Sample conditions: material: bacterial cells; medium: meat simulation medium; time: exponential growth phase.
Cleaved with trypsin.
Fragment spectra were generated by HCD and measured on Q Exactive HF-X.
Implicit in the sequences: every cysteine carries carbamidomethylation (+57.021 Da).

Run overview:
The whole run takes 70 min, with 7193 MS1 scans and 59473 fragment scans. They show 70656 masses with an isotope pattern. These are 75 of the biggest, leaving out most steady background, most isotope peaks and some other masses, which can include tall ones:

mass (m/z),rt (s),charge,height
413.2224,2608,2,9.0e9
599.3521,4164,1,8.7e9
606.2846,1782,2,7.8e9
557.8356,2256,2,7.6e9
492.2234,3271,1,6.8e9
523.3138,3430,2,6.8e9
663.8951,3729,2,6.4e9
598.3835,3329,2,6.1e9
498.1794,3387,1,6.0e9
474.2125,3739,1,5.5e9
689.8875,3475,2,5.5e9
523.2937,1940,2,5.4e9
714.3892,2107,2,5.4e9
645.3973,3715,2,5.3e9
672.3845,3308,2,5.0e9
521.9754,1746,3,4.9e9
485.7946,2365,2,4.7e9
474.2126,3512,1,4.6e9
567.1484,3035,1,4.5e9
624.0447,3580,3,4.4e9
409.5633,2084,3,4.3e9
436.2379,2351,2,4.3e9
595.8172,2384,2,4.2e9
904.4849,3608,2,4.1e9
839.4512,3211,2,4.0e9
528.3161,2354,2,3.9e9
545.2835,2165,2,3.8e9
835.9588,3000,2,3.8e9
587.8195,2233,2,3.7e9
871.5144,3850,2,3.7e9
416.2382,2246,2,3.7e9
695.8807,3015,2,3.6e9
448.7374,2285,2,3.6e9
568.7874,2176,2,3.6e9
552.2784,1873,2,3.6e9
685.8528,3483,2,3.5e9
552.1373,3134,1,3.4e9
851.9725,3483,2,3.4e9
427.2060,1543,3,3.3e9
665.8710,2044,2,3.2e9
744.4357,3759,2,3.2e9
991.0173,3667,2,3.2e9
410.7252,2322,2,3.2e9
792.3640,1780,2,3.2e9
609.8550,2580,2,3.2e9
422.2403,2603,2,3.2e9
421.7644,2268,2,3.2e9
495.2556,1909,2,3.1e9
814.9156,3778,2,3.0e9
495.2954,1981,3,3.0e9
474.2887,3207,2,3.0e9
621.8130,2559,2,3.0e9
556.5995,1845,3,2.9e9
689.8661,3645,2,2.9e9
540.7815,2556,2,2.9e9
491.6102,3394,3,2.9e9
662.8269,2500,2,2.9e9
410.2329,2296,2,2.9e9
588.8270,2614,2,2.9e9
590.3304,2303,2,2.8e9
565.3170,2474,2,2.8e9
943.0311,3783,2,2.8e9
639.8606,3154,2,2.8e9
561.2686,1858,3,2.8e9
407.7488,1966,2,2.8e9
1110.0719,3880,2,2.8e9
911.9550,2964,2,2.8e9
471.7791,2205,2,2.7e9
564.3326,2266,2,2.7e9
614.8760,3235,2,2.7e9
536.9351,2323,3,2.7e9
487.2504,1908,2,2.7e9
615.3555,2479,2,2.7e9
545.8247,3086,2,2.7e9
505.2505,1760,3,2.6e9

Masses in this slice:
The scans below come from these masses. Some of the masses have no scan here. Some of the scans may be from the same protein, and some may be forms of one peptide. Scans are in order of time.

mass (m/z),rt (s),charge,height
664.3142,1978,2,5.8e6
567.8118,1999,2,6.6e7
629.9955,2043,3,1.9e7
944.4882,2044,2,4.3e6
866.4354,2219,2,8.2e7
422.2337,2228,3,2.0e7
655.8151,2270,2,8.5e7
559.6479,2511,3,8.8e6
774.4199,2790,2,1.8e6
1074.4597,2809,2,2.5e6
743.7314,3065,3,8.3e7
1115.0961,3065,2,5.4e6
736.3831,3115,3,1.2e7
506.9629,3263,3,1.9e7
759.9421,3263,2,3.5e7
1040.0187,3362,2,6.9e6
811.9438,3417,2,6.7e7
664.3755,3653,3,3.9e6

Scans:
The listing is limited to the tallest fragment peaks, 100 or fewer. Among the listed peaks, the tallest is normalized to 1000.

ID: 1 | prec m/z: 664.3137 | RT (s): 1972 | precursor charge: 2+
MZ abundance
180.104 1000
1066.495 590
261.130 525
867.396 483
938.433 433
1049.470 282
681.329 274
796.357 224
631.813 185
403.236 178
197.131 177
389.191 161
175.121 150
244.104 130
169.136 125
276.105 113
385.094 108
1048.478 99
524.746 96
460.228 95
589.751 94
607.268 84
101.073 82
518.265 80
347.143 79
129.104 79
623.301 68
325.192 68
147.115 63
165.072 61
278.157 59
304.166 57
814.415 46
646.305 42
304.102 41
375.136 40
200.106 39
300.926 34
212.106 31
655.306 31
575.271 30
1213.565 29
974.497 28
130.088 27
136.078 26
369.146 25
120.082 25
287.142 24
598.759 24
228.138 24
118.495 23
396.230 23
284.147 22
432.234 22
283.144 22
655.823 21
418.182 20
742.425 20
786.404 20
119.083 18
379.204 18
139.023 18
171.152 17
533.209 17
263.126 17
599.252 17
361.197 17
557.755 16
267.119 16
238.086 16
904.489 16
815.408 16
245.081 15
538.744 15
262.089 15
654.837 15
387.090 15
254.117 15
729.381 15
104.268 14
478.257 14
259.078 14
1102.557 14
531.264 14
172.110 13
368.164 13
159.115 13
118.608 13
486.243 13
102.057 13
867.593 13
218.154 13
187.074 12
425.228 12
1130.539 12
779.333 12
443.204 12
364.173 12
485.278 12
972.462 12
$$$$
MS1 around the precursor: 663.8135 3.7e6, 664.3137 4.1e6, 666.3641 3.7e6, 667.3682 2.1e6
Assignments: 175.121 y1 +R, 304.166 y2 +E, 403.236 y3 +V, 518.265 y4 +D, 681.329 y5 +Y, 796.357 y6 +D, 867.396 y7 +A, 938.433 y8 +A, 1066.495 y9 +Q, 607.268 y10^2 +M(+15.99), 261.130 b2 +LM(+15.99), 389.191 b3 +Q, 460.228 b4 +A, 531.264 b5 +A, 287.142 y2-NH3, 779.333 y6-NH3, 1048.478 y9-H2O, 1049.470 y9-NH3, 524.746 y9-H2O^2, 575.271 y10-CH4SO^2, 598.759 y10-NH3^2, 197.131 b2-CH4SO, 325.192 b3-CH4SO, 396.230 b4-CH4SO, 443.204 b4-NH3, 361.197 a3, 432.234 a4, 631.813 precursor-CH4SO^2, 172.110 QA-CO internal, 187.074 AD internal, 200.106 QA internal, 276.105 M(+15.99)Q internal, 347.143 M(+15.99)QA internal, 418.182 M(+15.99)QAA internal, 101.073 Q immonium, 102.057 E immonium, 136.078 Y immonium
Best hit: LM(+15.99)QAADYDVER selected as M+1
Assignment confidence: 0.99
Other possibilities: -

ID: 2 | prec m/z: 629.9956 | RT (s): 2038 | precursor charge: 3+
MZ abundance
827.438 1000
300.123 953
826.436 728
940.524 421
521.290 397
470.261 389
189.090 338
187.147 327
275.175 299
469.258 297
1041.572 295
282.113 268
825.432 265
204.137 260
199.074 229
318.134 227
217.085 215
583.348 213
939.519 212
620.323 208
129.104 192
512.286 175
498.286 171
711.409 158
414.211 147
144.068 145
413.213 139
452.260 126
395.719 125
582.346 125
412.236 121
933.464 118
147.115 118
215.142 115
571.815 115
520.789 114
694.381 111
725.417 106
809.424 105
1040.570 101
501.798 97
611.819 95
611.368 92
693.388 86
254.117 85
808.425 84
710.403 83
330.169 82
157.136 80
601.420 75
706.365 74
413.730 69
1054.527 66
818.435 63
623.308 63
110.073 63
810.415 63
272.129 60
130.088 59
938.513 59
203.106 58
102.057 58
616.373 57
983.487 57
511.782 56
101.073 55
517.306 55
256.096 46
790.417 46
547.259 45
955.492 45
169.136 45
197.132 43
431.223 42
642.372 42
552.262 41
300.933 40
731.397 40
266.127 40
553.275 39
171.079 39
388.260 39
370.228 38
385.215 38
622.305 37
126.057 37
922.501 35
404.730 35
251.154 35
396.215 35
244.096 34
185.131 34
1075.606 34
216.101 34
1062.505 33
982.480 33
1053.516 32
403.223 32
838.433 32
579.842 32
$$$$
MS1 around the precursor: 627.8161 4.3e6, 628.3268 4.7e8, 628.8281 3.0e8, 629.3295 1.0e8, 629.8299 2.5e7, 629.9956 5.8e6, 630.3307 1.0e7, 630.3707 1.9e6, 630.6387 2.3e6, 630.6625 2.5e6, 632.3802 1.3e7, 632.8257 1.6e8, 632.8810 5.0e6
Assignments: 147.115 y1 +K, 275.175 y2 +Q, 388.260 y3 +L, 517.306 y4 +E, 616.373 y5 +V, 731.397 y6 +D, 818.435 y7 +S, 933.464 y8 +D, 1062.505 y9 +E, 370.228 b3 +RVN, 498.286 b4 +Q, 611.368 b5 +L, 725.417 b6 +N, 413.730 b7^2 +T, 955.492 b8 +E, 129.104 y1-H2O, 130.088 y1-NH3, 809.424 b7-NH3, 404.730 b7-H2O^2, 469.258 b8-H2O^2, 1053.516 b9-NH3, 101.073 Q immonium, 102.057 E immonium
Best hit: RVNQLNTEDSDVELQK
Assignment confidence: 0.90
Other possibilities: -

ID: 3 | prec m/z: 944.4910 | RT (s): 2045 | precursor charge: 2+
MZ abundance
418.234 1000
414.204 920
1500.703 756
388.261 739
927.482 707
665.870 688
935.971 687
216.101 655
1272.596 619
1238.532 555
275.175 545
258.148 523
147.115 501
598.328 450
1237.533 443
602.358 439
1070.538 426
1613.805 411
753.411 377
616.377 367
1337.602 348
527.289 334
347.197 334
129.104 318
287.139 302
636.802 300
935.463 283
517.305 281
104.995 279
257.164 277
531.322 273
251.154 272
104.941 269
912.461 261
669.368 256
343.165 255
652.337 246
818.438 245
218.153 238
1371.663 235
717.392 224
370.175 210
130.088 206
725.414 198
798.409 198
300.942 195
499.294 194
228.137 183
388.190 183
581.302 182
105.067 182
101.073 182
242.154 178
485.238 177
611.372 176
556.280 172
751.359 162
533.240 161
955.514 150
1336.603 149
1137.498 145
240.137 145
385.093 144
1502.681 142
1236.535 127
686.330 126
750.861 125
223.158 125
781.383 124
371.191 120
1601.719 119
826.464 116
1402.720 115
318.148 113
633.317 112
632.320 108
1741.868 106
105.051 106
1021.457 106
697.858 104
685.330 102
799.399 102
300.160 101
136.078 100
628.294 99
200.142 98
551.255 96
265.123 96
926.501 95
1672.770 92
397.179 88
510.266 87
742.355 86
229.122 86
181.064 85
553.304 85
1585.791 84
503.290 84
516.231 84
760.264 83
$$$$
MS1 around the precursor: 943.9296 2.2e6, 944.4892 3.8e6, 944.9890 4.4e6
The same neutral mass as scan 2, in a different charge state and at about the same time. Shared peaks include that scan's b6, b8, y1, y2, y3, y4, y5 and y7.
Assignments: 147.115 y1 +K, 275.175 y2 +Q, 388.261 y3 +L, 517.305 y4 +E, 616.377 y5 +V, 818.438 y7 +SD, 611.372 b5, 725.414 b6 +N, 826.464 b7 +T, 955.514 b8 +E, 1070.538 b9 +D, 1272.596 b11 +SD, 636.802 b11^2, 1371.663 b12 +V, 686.330 b12^2, 1500.703 b13 +E, 750.861 b13^2, 1613.805 b14 +L, 1741.868 b15 +Q, 129.104 y1-H2O, 130.088 y1-NH3, 257.164 y2-H2O, 258.148 y2-NH3, 499.294 y4-H2O, 751.359 y13-NH3^2, 628.294 b11-NH3^2, 742.355 b13-NH3^2, 935.971 precursor-NH3^2, 101.073 Q immonium
Best hit: RVNQLNTEDSDVELQK
Assignment confidence: 0.99
Other possibilities: -
Probable second peptide in the scan: SQATYVTDNCNEDGIAK/2 at m/z 943.43, with 216.101 b2, 218.153 y2, 287.139 b3, 388.190 b4, 503.290 y5, 551.255 b5, 1236.535 y11

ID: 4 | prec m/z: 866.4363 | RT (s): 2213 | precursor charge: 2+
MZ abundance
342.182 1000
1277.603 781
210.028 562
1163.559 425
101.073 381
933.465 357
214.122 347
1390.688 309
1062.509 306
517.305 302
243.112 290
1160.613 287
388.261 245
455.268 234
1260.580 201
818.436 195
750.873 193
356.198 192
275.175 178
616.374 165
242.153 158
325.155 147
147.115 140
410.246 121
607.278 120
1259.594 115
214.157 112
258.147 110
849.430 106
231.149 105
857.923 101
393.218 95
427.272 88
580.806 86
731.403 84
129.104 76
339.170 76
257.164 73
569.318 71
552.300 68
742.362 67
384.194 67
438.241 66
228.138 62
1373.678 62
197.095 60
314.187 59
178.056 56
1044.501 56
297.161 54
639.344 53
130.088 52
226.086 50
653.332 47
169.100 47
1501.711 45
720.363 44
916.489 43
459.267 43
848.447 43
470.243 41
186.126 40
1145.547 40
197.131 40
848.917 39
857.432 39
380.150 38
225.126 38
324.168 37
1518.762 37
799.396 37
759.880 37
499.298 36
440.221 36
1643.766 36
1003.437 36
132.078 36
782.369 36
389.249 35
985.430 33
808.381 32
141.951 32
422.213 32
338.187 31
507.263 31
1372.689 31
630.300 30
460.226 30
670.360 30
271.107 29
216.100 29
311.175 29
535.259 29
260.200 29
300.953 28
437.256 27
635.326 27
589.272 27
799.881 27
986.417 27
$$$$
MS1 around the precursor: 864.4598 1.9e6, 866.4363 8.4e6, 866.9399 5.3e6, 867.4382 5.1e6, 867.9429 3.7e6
Against scan 2, this peptide measures about 156.11 Da lighter. Shared peaks include scan 2's y2, y3, y4, y5, y6, y7, y8 and y9. Shifted by that mass: scan 2's b3 to 214.122 (b2 here), b4 to 342.182 (b3 here), b5 to 455.268 (b4 here), b6 to 569.318 (b5 here).
Assignments: 147.115 y1 +K, 275.175 y2 +Q, 388.261 y3 +L, 517.305 y4 +E, 616.374 y5 +V, 731.403 y6 +D, 818.436 y7 +S, 933.465 y8 +D, 1062.509 y9 +E, 1163.559 y10 +T, 1277.603 y11 +N, 1390.688 y12 +L, 1518.762 y13 +Q, 759.880 y13^2, 214.122 b2 +VN, 342.182 b3 +Q, 455.268 b4 +L, 569.318 b5 +N, 670.360 b6 +T, 129.104 y1-H2O, 130.088 y1-NH3, 257.164 y2-H2O, 258.147 y2-NH3, 499.298 y4-H2O, 1044.501 y9-H2O, 1145.547 y10-H2O, 1259.594 y11-H2O, 1260.580 y11-NH3, 630.300 y11-H2O^2, 1372.689 y12-H2O, 1501.711 y13-NH3, 750.873 y13-H2O^2, 808.381 y14-NH3^2, 197.095 b2-NH3, 324.168 b3-H2O, 325.155 b3-NH3, 437.256 b4-H2O, 438.241 b4-NH3, 653.332 b6-NH3, 186.126 a2, 314.187 a3, 427.272 a4, 857.432 precursor-H2O^2, 857.923 precursor-NH3^2, 214.157 QL-CO internal, 216.100 NT internal, 228.138 LN internal, 242.153 QL internal, 243.112 NQ internal, 356.198 NQL internal, 470.243 NQLN internal, 101.073 Q immonium
Best hit: VNQLNTEDSDVELQK
Assignment confidence: 0.99
Other possibilities: -

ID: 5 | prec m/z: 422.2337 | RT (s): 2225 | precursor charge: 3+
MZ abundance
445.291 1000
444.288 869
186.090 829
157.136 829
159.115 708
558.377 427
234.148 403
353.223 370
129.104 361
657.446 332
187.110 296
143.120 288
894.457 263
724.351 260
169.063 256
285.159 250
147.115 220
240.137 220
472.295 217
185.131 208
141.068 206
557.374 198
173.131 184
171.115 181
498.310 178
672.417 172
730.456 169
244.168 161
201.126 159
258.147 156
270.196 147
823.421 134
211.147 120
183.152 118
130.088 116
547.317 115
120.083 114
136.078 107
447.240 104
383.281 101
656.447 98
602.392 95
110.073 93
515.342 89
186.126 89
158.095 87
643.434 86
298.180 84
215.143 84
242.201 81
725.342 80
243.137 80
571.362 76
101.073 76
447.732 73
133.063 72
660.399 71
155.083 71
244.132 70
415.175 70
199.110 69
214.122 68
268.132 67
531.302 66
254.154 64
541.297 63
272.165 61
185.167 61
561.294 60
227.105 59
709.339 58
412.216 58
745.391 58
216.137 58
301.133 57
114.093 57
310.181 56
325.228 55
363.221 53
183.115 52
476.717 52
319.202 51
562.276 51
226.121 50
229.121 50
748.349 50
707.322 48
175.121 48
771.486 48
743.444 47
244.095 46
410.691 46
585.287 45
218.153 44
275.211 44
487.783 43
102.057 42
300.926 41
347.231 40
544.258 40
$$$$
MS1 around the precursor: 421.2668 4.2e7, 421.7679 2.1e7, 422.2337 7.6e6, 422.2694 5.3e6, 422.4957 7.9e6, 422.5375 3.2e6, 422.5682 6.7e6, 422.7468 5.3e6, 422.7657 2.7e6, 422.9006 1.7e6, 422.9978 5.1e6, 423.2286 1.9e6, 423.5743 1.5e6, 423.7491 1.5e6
Assignments: 147.115 y1 +K, 310.181 y2 +Y, 447.240 y3 +H, 724.351 y5 +YN, 823.421 y6 +V, 412.216 y6^2, 894.457 y7 +A, 447.732 y7^2, 185.131 b2 +AL, 272.165 b3 +S, 129.104 y1-H2O, 130.088 y1-NH3, 544.258 y4-NH3, 707.322 y5-NH3, 254.154 b3-H2O, 353.223 b4-H2O, 157.136 a2, 244.168 a3, 240.137 SVA-H2O internal, 258.147 SVA internal, 415.175 YNH internal, 110.073 H immonium, 136.078 Y immonium
Best hit: ALSVAVYNHYK
Assignment confidence: 0.99
Other possibilities: -

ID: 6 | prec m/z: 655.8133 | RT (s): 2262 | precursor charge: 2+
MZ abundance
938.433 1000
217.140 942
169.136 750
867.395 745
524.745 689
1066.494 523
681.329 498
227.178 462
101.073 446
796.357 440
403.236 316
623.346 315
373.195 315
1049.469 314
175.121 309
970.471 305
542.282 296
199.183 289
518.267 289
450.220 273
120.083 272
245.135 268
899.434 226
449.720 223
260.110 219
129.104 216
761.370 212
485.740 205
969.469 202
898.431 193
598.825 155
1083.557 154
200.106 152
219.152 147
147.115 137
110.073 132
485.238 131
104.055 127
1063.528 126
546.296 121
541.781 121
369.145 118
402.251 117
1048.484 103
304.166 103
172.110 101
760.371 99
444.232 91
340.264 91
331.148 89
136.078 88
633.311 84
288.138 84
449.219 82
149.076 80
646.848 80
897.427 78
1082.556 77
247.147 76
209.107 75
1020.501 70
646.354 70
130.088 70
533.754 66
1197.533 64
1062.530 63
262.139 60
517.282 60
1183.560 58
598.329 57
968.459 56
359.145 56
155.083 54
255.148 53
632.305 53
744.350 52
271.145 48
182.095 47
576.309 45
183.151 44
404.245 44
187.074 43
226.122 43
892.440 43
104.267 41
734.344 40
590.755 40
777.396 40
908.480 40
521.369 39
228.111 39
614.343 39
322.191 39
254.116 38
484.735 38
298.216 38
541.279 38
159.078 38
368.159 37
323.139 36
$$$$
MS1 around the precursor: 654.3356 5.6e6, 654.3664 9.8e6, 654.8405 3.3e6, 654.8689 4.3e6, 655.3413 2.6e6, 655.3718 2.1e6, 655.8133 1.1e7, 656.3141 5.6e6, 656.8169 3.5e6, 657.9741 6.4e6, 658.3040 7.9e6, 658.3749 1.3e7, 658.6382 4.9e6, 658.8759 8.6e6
Assignments: 175.121 y1 +R, 304.166 y2 +E, 403.236 y3 +V, 518.267 y4 +D, 681.329 y5 +Y, 796.357 y6 +D, 867.395 y7 +A, 938.433 y8 +A, 1066.494 y9 +Q, 533.754 y9^2, 1197.533 y10 +M, 245.135 b2 +LM, 373.195 b3 +Q, 444.232 b4 +A, 1048.484 y9-H2O, 1049.469 y9-NH3, 524.745 y9-H2O^2, 590.755 y10-NH3^2, 217.140 a2, 159.078 AD-CO internal, 172.110 QA-CO internal, 187.074 AD internal, 200.106 QA internal, 260.110 MQ internal, 271.145 QAA internal, 331.148 MQA internal, 101.073 Q immonium, 104.055 M immonium, 136.078 Y immonium
Best hit: LMQAADYDVER
Assignment confidence: 0.99
Other possibilities: -

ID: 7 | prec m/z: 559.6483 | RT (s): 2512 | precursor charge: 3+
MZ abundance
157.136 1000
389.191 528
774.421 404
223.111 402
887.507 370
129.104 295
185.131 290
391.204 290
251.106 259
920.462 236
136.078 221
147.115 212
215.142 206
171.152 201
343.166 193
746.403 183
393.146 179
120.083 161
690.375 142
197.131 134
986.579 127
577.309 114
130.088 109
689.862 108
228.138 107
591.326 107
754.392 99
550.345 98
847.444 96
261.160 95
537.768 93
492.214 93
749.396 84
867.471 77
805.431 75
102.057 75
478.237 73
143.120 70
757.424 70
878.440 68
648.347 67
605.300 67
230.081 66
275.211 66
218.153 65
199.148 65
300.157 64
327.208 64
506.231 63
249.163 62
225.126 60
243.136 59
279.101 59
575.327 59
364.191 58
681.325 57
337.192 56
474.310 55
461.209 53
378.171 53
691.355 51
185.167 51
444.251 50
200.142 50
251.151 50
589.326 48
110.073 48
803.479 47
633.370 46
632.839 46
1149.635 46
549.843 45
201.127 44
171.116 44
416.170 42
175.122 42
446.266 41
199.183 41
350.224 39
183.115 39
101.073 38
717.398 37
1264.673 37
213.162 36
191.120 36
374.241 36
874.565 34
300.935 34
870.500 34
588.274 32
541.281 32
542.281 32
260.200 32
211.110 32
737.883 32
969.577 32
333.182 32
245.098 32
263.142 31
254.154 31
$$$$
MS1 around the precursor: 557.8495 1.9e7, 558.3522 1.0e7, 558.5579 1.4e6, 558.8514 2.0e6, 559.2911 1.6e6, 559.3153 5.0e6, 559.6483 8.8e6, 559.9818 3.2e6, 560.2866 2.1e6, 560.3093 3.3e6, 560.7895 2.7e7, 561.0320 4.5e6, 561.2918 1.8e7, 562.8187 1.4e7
Assignments: 147.115 y1 +K, 275.211 y2 +K, 474.310 y4 +QA, 717.398 y6 +QD, 774.421 y7 +G, 887.507 y8 +I, 986.579 y9 +V, 1149.635 y10 +Y, 575.327 y10^2, 1264.673 y11 +D, 632.839 y11^2, 689.862 y12^2 +N, 746.403 y13^2 +L, 185.131 b2 +AI, 129.104 y1-H2O, 130.088 y1-NH3, 737.883 y13-NH3^2, 157.136 a2, 343.166 LND internal, 378.171 DYV internal, 393.146 NDY internal, 492.214 NDYV internal, 506.231 LNDY internal, 101.073 Q immonium, 136.078 Y immonium
Best hit: AILNDYVIGQDQAKK selected as M+1
Assignment confidence: 0.99
Other possibilities: -

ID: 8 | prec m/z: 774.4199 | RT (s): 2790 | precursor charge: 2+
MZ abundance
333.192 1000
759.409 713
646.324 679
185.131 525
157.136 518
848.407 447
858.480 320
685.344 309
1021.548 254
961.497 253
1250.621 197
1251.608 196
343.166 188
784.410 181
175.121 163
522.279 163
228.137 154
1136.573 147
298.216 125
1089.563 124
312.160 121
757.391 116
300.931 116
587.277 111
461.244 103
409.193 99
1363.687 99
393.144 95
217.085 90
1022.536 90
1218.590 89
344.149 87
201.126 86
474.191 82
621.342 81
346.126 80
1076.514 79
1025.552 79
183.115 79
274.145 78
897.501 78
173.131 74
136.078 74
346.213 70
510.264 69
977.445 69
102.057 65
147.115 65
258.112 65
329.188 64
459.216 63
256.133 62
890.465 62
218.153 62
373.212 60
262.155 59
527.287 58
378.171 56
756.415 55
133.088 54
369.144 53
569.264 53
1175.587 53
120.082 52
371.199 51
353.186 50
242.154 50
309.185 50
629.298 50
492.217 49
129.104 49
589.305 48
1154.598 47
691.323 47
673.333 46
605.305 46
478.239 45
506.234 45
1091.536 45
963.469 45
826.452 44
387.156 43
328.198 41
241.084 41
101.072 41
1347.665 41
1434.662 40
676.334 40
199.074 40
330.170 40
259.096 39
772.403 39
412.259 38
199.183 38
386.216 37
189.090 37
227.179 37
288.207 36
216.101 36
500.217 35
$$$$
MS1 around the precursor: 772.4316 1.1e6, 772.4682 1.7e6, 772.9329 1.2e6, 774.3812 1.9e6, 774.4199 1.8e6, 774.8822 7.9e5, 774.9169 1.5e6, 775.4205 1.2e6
Assignments: 147.115 y1 +K, 218.153 y2 +A, 346.213 y3 +Q, 461.244 y4 +D, 589.305 y5 +Q, 646.324 y6 +G, 759.409 y7 +I, 858.480 y8 +V, 1021.548 y9 +Y, 1136.573 y10 +D, 1250.621 y11 +N, 185.131 b2 +AI, 298.216 b3 +L, 412.259 b4 +N, 527.287 b5 +D, 129.104 y1-H2O, 201.126 y2-NH3, 329.188 y3-NH3, 629.298 y6-NH3, 371.199 y7-H2O^2, 510.264 b5-NH3, 673.333 b6-NH3, 772.403 b7-NH3, 157.136 a2, 343.166 LND internal, 378.171 DYV internal, 393.144 NDY internal, 492.217 NDYV internal, 506.234 LNDY internal, 101.072 Q immonium, 136.078 Y immonium
Best hit: AILNDYVIGQDQAK
Assignment confidence: 0.99
Other possibilities: -

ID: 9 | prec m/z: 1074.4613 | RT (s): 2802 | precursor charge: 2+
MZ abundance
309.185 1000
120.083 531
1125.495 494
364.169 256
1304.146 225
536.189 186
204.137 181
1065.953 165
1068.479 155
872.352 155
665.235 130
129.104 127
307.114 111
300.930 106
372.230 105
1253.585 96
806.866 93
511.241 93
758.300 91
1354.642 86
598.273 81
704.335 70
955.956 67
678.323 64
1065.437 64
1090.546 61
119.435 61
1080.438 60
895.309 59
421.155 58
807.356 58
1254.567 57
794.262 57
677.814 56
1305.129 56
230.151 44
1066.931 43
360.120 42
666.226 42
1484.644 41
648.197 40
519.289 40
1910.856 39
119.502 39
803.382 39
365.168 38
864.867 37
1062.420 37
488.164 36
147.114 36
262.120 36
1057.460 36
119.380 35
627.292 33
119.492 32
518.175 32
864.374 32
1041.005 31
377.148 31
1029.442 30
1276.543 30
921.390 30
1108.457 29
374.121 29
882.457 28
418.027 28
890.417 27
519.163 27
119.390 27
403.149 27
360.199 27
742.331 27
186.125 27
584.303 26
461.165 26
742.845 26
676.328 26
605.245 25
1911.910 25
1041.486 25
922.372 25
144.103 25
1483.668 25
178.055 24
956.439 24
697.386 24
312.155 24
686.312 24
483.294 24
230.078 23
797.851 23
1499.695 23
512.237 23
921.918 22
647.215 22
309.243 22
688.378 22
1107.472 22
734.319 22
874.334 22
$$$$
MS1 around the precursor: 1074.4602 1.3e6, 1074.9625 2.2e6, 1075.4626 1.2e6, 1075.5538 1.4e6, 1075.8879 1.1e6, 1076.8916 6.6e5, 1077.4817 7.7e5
Assignments: 147.114 y1 +K, 204.137 y2 +G, 364.169 y3 +C, 511.241 y4 +F, 598.273 y5 +S, 758.300 y6 +C, 872.352 y7 +N, 1068.479 y9 +PV, 1125.495 y10 +G, 1253.585 y11 +K, 627.292 y11^2, 1354.642 y12 +T, 677.814 y12^2, 1483.668 y13 +E, 742.331 y13^2, 806.866 y14^2 +E, 864.374 y15^2 +D, 921.390 y16^2 +N, 307.114 b2 +(+27.99)-MF, 421.155 b3 +N, 536.189 b4 +D, 665.235 b5 +E, 794.262 b6 +E, 895.309 b7 +T, 1080.438 b9 +KG, 1276.543 b11 +PV, 129.104 y1-H2O, 186.125 y2-H2O, 1107.472 y10-H2O, 1108.457 y10-NH3, 797.851 y14-H2O^2, 403.149 b3-H2O, 518.175 b4-H2O, 519.163 b4-NH3, 647.215 b5-H2O, 648.197 b5-NH3, 1062.420 b9-H2O, 1065.437 precursor-H2O^2, 1065.953 precursor-NH3^2, 230.078 ND internal, 230.151 TK internal, 262.120 FN internal, 374.121 DEE internal, 377.148 FND internal, 488.164 NDEE internal, 120.083 F immonium
Best hit: (+27.99)-MFNDEETKGPVNCSFCGK
Assignment confidence: 0.80
Other possibilities: another sequence or form (0.20)

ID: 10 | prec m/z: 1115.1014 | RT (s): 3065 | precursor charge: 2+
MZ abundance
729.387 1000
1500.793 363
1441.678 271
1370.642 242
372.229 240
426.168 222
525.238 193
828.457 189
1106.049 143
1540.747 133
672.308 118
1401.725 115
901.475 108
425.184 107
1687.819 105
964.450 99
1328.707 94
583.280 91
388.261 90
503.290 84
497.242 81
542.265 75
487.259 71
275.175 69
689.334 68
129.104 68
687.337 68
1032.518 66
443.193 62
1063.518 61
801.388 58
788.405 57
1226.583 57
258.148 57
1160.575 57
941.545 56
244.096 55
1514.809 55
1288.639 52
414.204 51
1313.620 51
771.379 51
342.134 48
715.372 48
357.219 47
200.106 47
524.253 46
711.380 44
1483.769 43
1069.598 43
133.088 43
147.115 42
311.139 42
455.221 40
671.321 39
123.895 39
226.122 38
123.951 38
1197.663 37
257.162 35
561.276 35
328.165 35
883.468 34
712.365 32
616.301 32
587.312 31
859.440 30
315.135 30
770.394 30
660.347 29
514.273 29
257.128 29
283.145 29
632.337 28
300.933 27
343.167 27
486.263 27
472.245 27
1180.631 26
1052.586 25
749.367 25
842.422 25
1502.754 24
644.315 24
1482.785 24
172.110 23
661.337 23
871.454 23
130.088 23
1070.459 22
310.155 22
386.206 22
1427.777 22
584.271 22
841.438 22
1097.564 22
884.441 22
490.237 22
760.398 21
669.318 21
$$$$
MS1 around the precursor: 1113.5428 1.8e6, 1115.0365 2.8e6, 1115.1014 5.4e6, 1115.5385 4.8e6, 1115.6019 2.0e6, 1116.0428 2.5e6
Assignments: 147.115 y1 +K, 275.175 y2 +Q, 388.261 y3 +L, 503.290 y4 +D, 632.337 y5 +E, 729.387 y6 +P, 828.457 y7 +V, 941.545 y8 +I, 1069.598 y9 +Q, 1197.663 y10 +Q, 1328.707 y11 +M, 1427.777 y12 +V, 1514.809 y13 +S, 357.219 b3 +KLD, 486.263 b4 +E, 587.312 b5 +T, 715.372 b6 +Q, 901.475 b8 +SV, 1032.518 b9 +M, 1160.575 b10 +Q, 1288.639 b11 +Q, 1401.725 b12 +I, 1500.793 b13 +V, 129.104 y1-H2O, 130.088 y1-NH3, 257.162 y2-H2O, 258.148 y2-NH3, 711.380 y6-H2O, 712.365 y6-NH3, 1052.586 y9-NH3, 1180.631 y10-NH3, 883.468 b8-H2O, 884.441 b8-NH3, 1482.785 b13-H2O, 1483.769 b13-NH3, 342.134 PED internal, 455.221 PEDL internal, 583.280 PEDLQ internal
Best hit: KLDETQSVMQQIVPEDLQK
Assignment confidence: 0.90
Other possibilities: -
Probable second peptide in the scan: QAGADVFVAGSYVYNAEDPQK/2 at m/z 1115.04, with 200.106 b2, 257.128 b3, 328.165 b4, 372.229 y3, 443.193 b5, 487.259 y4, 542.265 b6, 616.301 y5, 687.337 y6, 689.334 b7, 788.405 b8, 801.388 y7, 859.440 b9, 964.450 y8, 1063.518 y9, 1226.583 y10, 1313.620 y11, 1370.642 y12, 1441.678 y13, 1540.747 y14, 1687.819 y15

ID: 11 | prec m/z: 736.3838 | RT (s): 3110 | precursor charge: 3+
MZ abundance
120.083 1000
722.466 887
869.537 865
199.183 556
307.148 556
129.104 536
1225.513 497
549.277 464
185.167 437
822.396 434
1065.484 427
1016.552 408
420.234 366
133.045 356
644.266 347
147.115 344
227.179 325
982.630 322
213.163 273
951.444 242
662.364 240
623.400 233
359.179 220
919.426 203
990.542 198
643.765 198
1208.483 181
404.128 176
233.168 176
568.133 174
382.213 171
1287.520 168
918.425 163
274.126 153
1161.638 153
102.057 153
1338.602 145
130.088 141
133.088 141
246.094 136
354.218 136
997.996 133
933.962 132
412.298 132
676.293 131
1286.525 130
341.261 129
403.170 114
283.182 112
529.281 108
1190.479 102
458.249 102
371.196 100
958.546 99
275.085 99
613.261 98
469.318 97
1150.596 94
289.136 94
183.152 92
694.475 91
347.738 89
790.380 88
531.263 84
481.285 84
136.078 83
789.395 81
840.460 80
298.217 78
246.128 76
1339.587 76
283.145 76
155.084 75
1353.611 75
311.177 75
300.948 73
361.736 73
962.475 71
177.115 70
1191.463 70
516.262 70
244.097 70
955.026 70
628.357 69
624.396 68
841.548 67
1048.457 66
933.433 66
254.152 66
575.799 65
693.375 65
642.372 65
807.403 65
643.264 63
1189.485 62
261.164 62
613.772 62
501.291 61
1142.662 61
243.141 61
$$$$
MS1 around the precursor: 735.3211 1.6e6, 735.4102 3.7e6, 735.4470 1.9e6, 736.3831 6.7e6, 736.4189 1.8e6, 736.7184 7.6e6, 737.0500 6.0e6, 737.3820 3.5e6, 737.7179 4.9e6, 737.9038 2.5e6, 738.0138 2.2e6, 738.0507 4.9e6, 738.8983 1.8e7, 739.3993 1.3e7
Assignments: 147.115 y1 +K, 307.148 y2 +C, 420.234 y3 +L, 549.277 y4 +E, 662.364 y5 +I, 822.396 y6 +C, 951.444 y7 +E, 1065.484 y8 +N, 1225.513 y9 +C, 613.261 y9^2, 1338.602 y10 +I, 341.261 b3 +KIV, 412.298 b4 +A, 469.318 b5 +G, 623.400 b7 +PG, 722.466 b8 +V, 361.736 b8^2, 869.537 b9 +F, 982.630 b10 +I, 1142.662 b11 +C, 693.375 b13^2 +NE, 129.104 y1-H2O, 130.088 y1-NH3, 289.136 y2-H2O, 531.263 y4-H2O, 933.433 y7-H2O, 1048.457 y8-NH3, 1208.483 y9-NH3, 694.475 a8, 155.084 GP internal, 185.167 IV-CO internal, 213.163 IV internal, 233.168 FI-CO internal, 244.097 NE internal, 254.152 PGV internal, 261.164 FI internal, 274.126 IC internal, 275.085 CN internal, 283.145 AGPG internal, 311.177 GPGV internal, 403.170 ECI internal, 404.128 CNE internal, 102.057 E immonium, 120.083 F immonium, 133.045 C(cam) immonium
Best hit: KIVAGPGVFICNECIELCK
Assignment confidence: 0.99
Other possibilities: -

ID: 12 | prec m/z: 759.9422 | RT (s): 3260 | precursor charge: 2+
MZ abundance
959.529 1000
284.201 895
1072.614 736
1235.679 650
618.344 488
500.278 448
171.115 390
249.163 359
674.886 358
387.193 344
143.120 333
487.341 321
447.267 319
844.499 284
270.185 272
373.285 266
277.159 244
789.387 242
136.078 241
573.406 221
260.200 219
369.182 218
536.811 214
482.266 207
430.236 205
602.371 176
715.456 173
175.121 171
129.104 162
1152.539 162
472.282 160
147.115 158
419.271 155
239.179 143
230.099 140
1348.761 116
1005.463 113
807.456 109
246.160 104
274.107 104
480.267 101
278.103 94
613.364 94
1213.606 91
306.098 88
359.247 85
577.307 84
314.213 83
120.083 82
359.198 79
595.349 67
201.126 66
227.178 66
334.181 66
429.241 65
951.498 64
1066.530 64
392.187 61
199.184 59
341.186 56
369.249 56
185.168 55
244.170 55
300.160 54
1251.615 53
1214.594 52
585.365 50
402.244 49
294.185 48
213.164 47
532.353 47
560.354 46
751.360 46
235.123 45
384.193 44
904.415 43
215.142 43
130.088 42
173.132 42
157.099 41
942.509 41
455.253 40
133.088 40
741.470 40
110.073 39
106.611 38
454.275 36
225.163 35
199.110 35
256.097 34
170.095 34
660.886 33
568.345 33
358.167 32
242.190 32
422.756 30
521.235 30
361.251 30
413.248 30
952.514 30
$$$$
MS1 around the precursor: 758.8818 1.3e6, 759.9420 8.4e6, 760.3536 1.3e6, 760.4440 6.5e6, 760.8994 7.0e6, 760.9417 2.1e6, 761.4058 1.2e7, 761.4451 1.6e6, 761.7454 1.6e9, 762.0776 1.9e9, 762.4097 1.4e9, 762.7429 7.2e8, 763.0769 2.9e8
Assignments: 175.121 y1 +R, 246.160 y2 +A, 359.247 y3 +I, 487.341 y4 +K, 602.371 y5 +D, 715.456 y6 +I, 844.499 y7 +E, 422.756 y7^2, 959.529 y8 +D, 480.267 y8^2, 1072.614 y9 +I, 536.811 y9^2, 1235.679 y10 +Y, 618.344 y10^2, 1348.761 y11 +I, 674.886 y11^2, 171.115 b2 +GI, 284.201 b3 +I, 447.267 b4 +Y, 560.354 b5 +I, 942.509 y8-NH3, 143.120 a2, 419.271 a4, 532.353 a5, 199.184 II-CO internal, 227.178 II internal, 242.190 KI internal, 249.163 IY-CO internal, 277.159 IY internal, 358.167 IDE internal, 392.187 YID internal, 521.235 YIDE internal, 136.078 Y immonium
Best hit: GIIYIDEIDKIAR
Assignment confidence: 0.99
Other possibilities: -

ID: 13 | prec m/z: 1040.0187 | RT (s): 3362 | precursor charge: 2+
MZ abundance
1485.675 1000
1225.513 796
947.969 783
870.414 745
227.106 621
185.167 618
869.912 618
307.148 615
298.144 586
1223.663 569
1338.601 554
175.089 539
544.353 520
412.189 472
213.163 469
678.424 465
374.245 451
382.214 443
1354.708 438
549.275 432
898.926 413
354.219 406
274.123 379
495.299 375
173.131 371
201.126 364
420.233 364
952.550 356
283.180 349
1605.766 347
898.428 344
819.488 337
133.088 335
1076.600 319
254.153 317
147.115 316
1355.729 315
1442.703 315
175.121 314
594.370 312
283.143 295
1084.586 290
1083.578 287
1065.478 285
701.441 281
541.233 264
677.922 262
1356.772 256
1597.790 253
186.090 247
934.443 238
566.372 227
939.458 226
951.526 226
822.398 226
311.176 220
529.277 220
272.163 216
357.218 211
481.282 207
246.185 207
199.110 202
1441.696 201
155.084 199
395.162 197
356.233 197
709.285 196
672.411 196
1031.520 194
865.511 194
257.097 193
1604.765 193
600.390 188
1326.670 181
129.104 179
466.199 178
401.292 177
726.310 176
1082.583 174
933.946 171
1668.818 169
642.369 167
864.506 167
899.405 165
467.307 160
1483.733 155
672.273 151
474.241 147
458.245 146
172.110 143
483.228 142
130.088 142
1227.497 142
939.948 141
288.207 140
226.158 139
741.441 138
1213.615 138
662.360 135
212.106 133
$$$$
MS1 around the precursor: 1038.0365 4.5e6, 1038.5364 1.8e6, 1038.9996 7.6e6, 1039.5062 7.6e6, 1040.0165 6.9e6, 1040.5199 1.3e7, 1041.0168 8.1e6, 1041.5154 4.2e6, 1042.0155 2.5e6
Relative to scan 11, this peptide measures about 128.11 Da lighter. The peaks in common include scan 11's y2, y3, y4, y5, y6, y8, y9 and y10. Moved by the same mass: scan 11's b7 to 495.299 (b6 here), b8 to 594.370 (b7 here), b9 to 741.441 (b8 here).
Assignments: 147.115 y1 +K, 307.148 y2 +C, 420.233 y3 +L, 549.275 y4 +E, 662.360 y5 +I, 822.398 y6 +C, 1065.478 y8 +NE, 1225.513 y9 +C, 1338.601 y10 +I, 1485.675 y11 +F, 869.912 y14^2 +PGV, 898.428 y15^2 +G, 933.946 y16^2 +A, 213.163 b2 +IV, 495.299 b6, 594.370 b7 +V, 741.441 b8 +F, 129.104 y1-H2O, 130.088 y1-NH3, 185.167 a2, 467.307 a6, 566.372 a7, 212.106 GPG internal, 254.153 PGV internal, 311.176 GPGV internal, 870.414 y14^2 M+1, 898.926 y15^2 M+1, 934.443 y16^2 M+1
Best hit: IVAGPGVFICNECIELCK
Assignment confidence: 0.99
Other possibilities: -
Probable second peptide in the scan: ANPEANEMFQEFQGIQVK/2 at m/z 1040.51, with 186.090 b2, 246.185 y2, 283.143 b3, 374.245 y3, 412.189 b4, 483.228 b5, 544.353 y5, 672.411 y6, 819.488 y7, 1223.663 y10, 1354.708 y11, 1597.790 y13, 1668.818 y14

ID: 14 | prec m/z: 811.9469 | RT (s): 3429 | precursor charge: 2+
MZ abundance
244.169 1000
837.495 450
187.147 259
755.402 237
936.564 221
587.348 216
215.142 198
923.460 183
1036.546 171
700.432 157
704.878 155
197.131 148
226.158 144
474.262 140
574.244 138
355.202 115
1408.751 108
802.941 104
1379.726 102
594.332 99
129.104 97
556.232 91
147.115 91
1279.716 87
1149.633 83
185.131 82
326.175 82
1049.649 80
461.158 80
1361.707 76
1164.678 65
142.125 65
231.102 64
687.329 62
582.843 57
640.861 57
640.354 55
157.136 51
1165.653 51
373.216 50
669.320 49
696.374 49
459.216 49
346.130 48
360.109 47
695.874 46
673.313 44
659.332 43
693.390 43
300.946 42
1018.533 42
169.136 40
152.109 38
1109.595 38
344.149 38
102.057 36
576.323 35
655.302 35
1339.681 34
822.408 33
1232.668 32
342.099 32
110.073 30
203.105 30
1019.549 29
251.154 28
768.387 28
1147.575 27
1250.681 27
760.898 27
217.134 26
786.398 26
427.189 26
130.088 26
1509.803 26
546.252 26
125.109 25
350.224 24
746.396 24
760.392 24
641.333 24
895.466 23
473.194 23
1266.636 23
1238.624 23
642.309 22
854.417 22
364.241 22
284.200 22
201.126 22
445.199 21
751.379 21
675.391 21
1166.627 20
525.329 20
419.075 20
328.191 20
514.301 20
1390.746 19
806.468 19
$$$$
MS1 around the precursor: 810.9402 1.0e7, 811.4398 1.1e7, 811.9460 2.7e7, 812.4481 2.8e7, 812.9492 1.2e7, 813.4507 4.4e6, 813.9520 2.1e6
Assignments: 147.115 y1 +K, 244.169 y2 +P, 373.216 y3 +E, 474.262 y4 +T, 587.348 y5 +L, 700.432 y6 +I, 837.495 y7 +H, 936.564 y8 +V, 1049.649 y9 +L, 525.329 y9^2, 1164.678 y10 +D, 582.843 y10^2, 1279.716 y11 +D, 640.354 y11^2, 1408.751 y12 +E, 704.878 y12^2, 1509.803 y13 +T, 755.402 y13^2, 215.142 b2 +LT, 459.216 b4 +ED, 574.244 b5 +D, 687.329 b6 +L, 786.398 b7 +V, 923.460 b8 +H, 1036.546 b9 +I, 1149.633 b10 +L, 1250.681 b11 +T, 1379.726 b12 +E, 129.104 y1-H2O, 130.088 y1-NH3, 226.158 y2-H2O, 355.202 y3-H2O, 1390.746 y12-H2O, 695.874 y12-H2O^2, 746.396 y13-H2O^2, 197.131 b2-H2O, 326.175 b3-H2O, 556.232 b5-H2O, 669.320 b6-H2O, 768.387 b7-H2O, 1018.533 b9-H2O, 1232.668 b11-H2O, 1361.707 b12-H2O, 187.147 a2, 546.252 a5, 659.332 a6, 895.466 a8, 802.941 precursor-H2O^2, 203.105 TE-CO internal, 231.102 TE internal, 251.154 HI internal, 328.191 DLV internal, 342.099 EDD-H2O internal, 344.149 DDL internal, 346.130 TED internal, 350.224 LVH internal, 360.109 EDD internal, 364.241 HIL internal, 461.158 TEDD internal, 473.194 EDDL internal, 102.057 E immonium, 110.073 H immonium, 640.861 y11^2 M+1, 696.374 y12-H2O^2 M+1
Best hit: LTEDDLVHILTEPK
Assignment confidence: 0.99
Other possibilities: -

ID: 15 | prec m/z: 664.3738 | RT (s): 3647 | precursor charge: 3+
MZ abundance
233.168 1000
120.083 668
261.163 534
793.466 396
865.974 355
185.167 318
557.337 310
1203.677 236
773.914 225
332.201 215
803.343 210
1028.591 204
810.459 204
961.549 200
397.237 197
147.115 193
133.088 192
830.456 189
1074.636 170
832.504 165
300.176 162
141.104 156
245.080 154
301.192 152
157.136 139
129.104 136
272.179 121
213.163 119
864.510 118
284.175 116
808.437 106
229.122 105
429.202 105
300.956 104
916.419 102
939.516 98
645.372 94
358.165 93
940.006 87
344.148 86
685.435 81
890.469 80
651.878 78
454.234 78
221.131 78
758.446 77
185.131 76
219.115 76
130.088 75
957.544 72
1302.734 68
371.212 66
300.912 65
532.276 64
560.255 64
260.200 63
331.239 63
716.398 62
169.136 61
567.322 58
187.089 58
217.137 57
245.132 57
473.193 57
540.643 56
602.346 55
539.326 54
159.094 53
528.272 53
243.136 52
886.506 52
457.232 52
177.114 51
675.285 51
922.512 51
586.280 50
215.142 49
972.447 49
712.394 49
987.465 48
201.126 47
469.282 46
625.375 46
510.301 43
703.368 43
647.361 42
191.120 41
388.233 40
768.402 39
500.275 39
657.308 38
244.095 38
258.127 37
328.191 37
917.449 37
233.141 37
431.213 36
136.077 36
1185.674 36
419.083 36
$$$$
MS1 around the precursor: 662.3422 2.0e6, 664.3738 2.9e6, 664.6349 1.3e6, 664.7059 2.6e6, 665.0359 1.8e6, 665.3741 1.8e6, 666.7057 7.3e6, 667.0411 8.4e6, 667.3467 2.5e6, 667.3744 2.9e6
Assignments: 147.115 y1 +K, 260.200 y2 +L, 331.239 y3 +A, 557.337 y5 +PE, 685.435 y6 +K, 832.504 y7 +F, 961.549 y8 +E, 1074.636 y9 +L, 1203.677 y10 +E, 602.346 y10^2, 651.878 y11^2 +V, 716.398 y12^2 +E, 773.914 y13^2 +D, 830.456 y14^2 +L, 865.974 y15^2 +A, 939.516 y16^2 +F, 261.163 b2 +LF, 332.201 b3 +A, 129.104 y1-H2O, 130.088 y1-NH3, 539.326 y5-H2O, 1185.674 y10-H2O, 233.168 a2, 157.136 AL-CO internal, 185.131 AL internal, 191.120 FA-CO internal, 201.126 LD-CO internal, 215.142 EL-CO internal, 219.115 FA internal, 229.122 LD internal, 243.136 EL internal, 245.080 DE internal, 344.148 DEV internal, 358.165 LDE internal, 429.202 ALDE internal, 473.193 DEVE internal, 120.083 F immonium
Best hit: LFALDEVELEFKPEALK
Assignment confidence: 0.99
Other possibilities: -

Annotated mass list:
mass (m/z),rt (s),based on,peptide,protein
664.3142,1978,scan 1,LM(+15.99)QAADYDVER selected as M+1,clpX
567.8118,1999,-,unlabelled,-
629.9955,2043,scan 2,RVNQLNTEDSDVELQK,clpX
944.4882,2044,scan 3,RVNQLNTEDSDVELQK,clpX
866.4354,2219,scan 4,VNQLNTEDSDVELQK,clpX
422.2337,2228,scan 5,ALSVAVYNHYK,clpX
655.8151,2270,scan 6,LMQAADYDVER,clpX
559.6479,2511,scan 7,AILNDYVIGQDQAKK selected as M+1,clpX
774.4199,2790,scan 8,AILNDYVIGQDQAK,clpX
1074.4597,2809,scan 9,(+27.99)-MFNDEETKGPVNCSFCGK (uncertain),"clpX, if the peptide is right"
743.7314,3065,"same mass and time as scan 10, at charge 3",KLDETQSVMQQIVPEDLQK,clpX
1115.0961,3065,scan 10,KLDETQSVMQQIVPEDLQK,clpX
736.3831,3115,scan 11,KIVAGPGVFICNECIELCK,clpX
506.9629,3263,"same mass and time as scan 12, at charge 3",GIIYIDEIDKIAR,clpX
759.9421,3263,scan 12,GIIYIDEIDKIAR,clpX
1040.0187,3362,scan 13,IVAGPGVFICNECIELCK,clpX
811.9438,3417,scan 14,LTEDDLVHILTEPK,clpX
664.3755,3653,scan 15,LFALDEVELEFKPEALK,clpX

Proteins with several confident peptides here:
- Scans 1, 2, 3, 4, 5, 6, 7, 8, 10, 11, 12, 13, 14 and 15: 12 peptides of ATP-dependent Clp protease ATP-binding subunit ClpX (clpX, A0A2R7ZZM6). These scans cover residues 25-43, 69-110, 163-173, 177-189, 273-291, 311-324 and 334-350 of its 415 residues. Scan 9 may belong here too.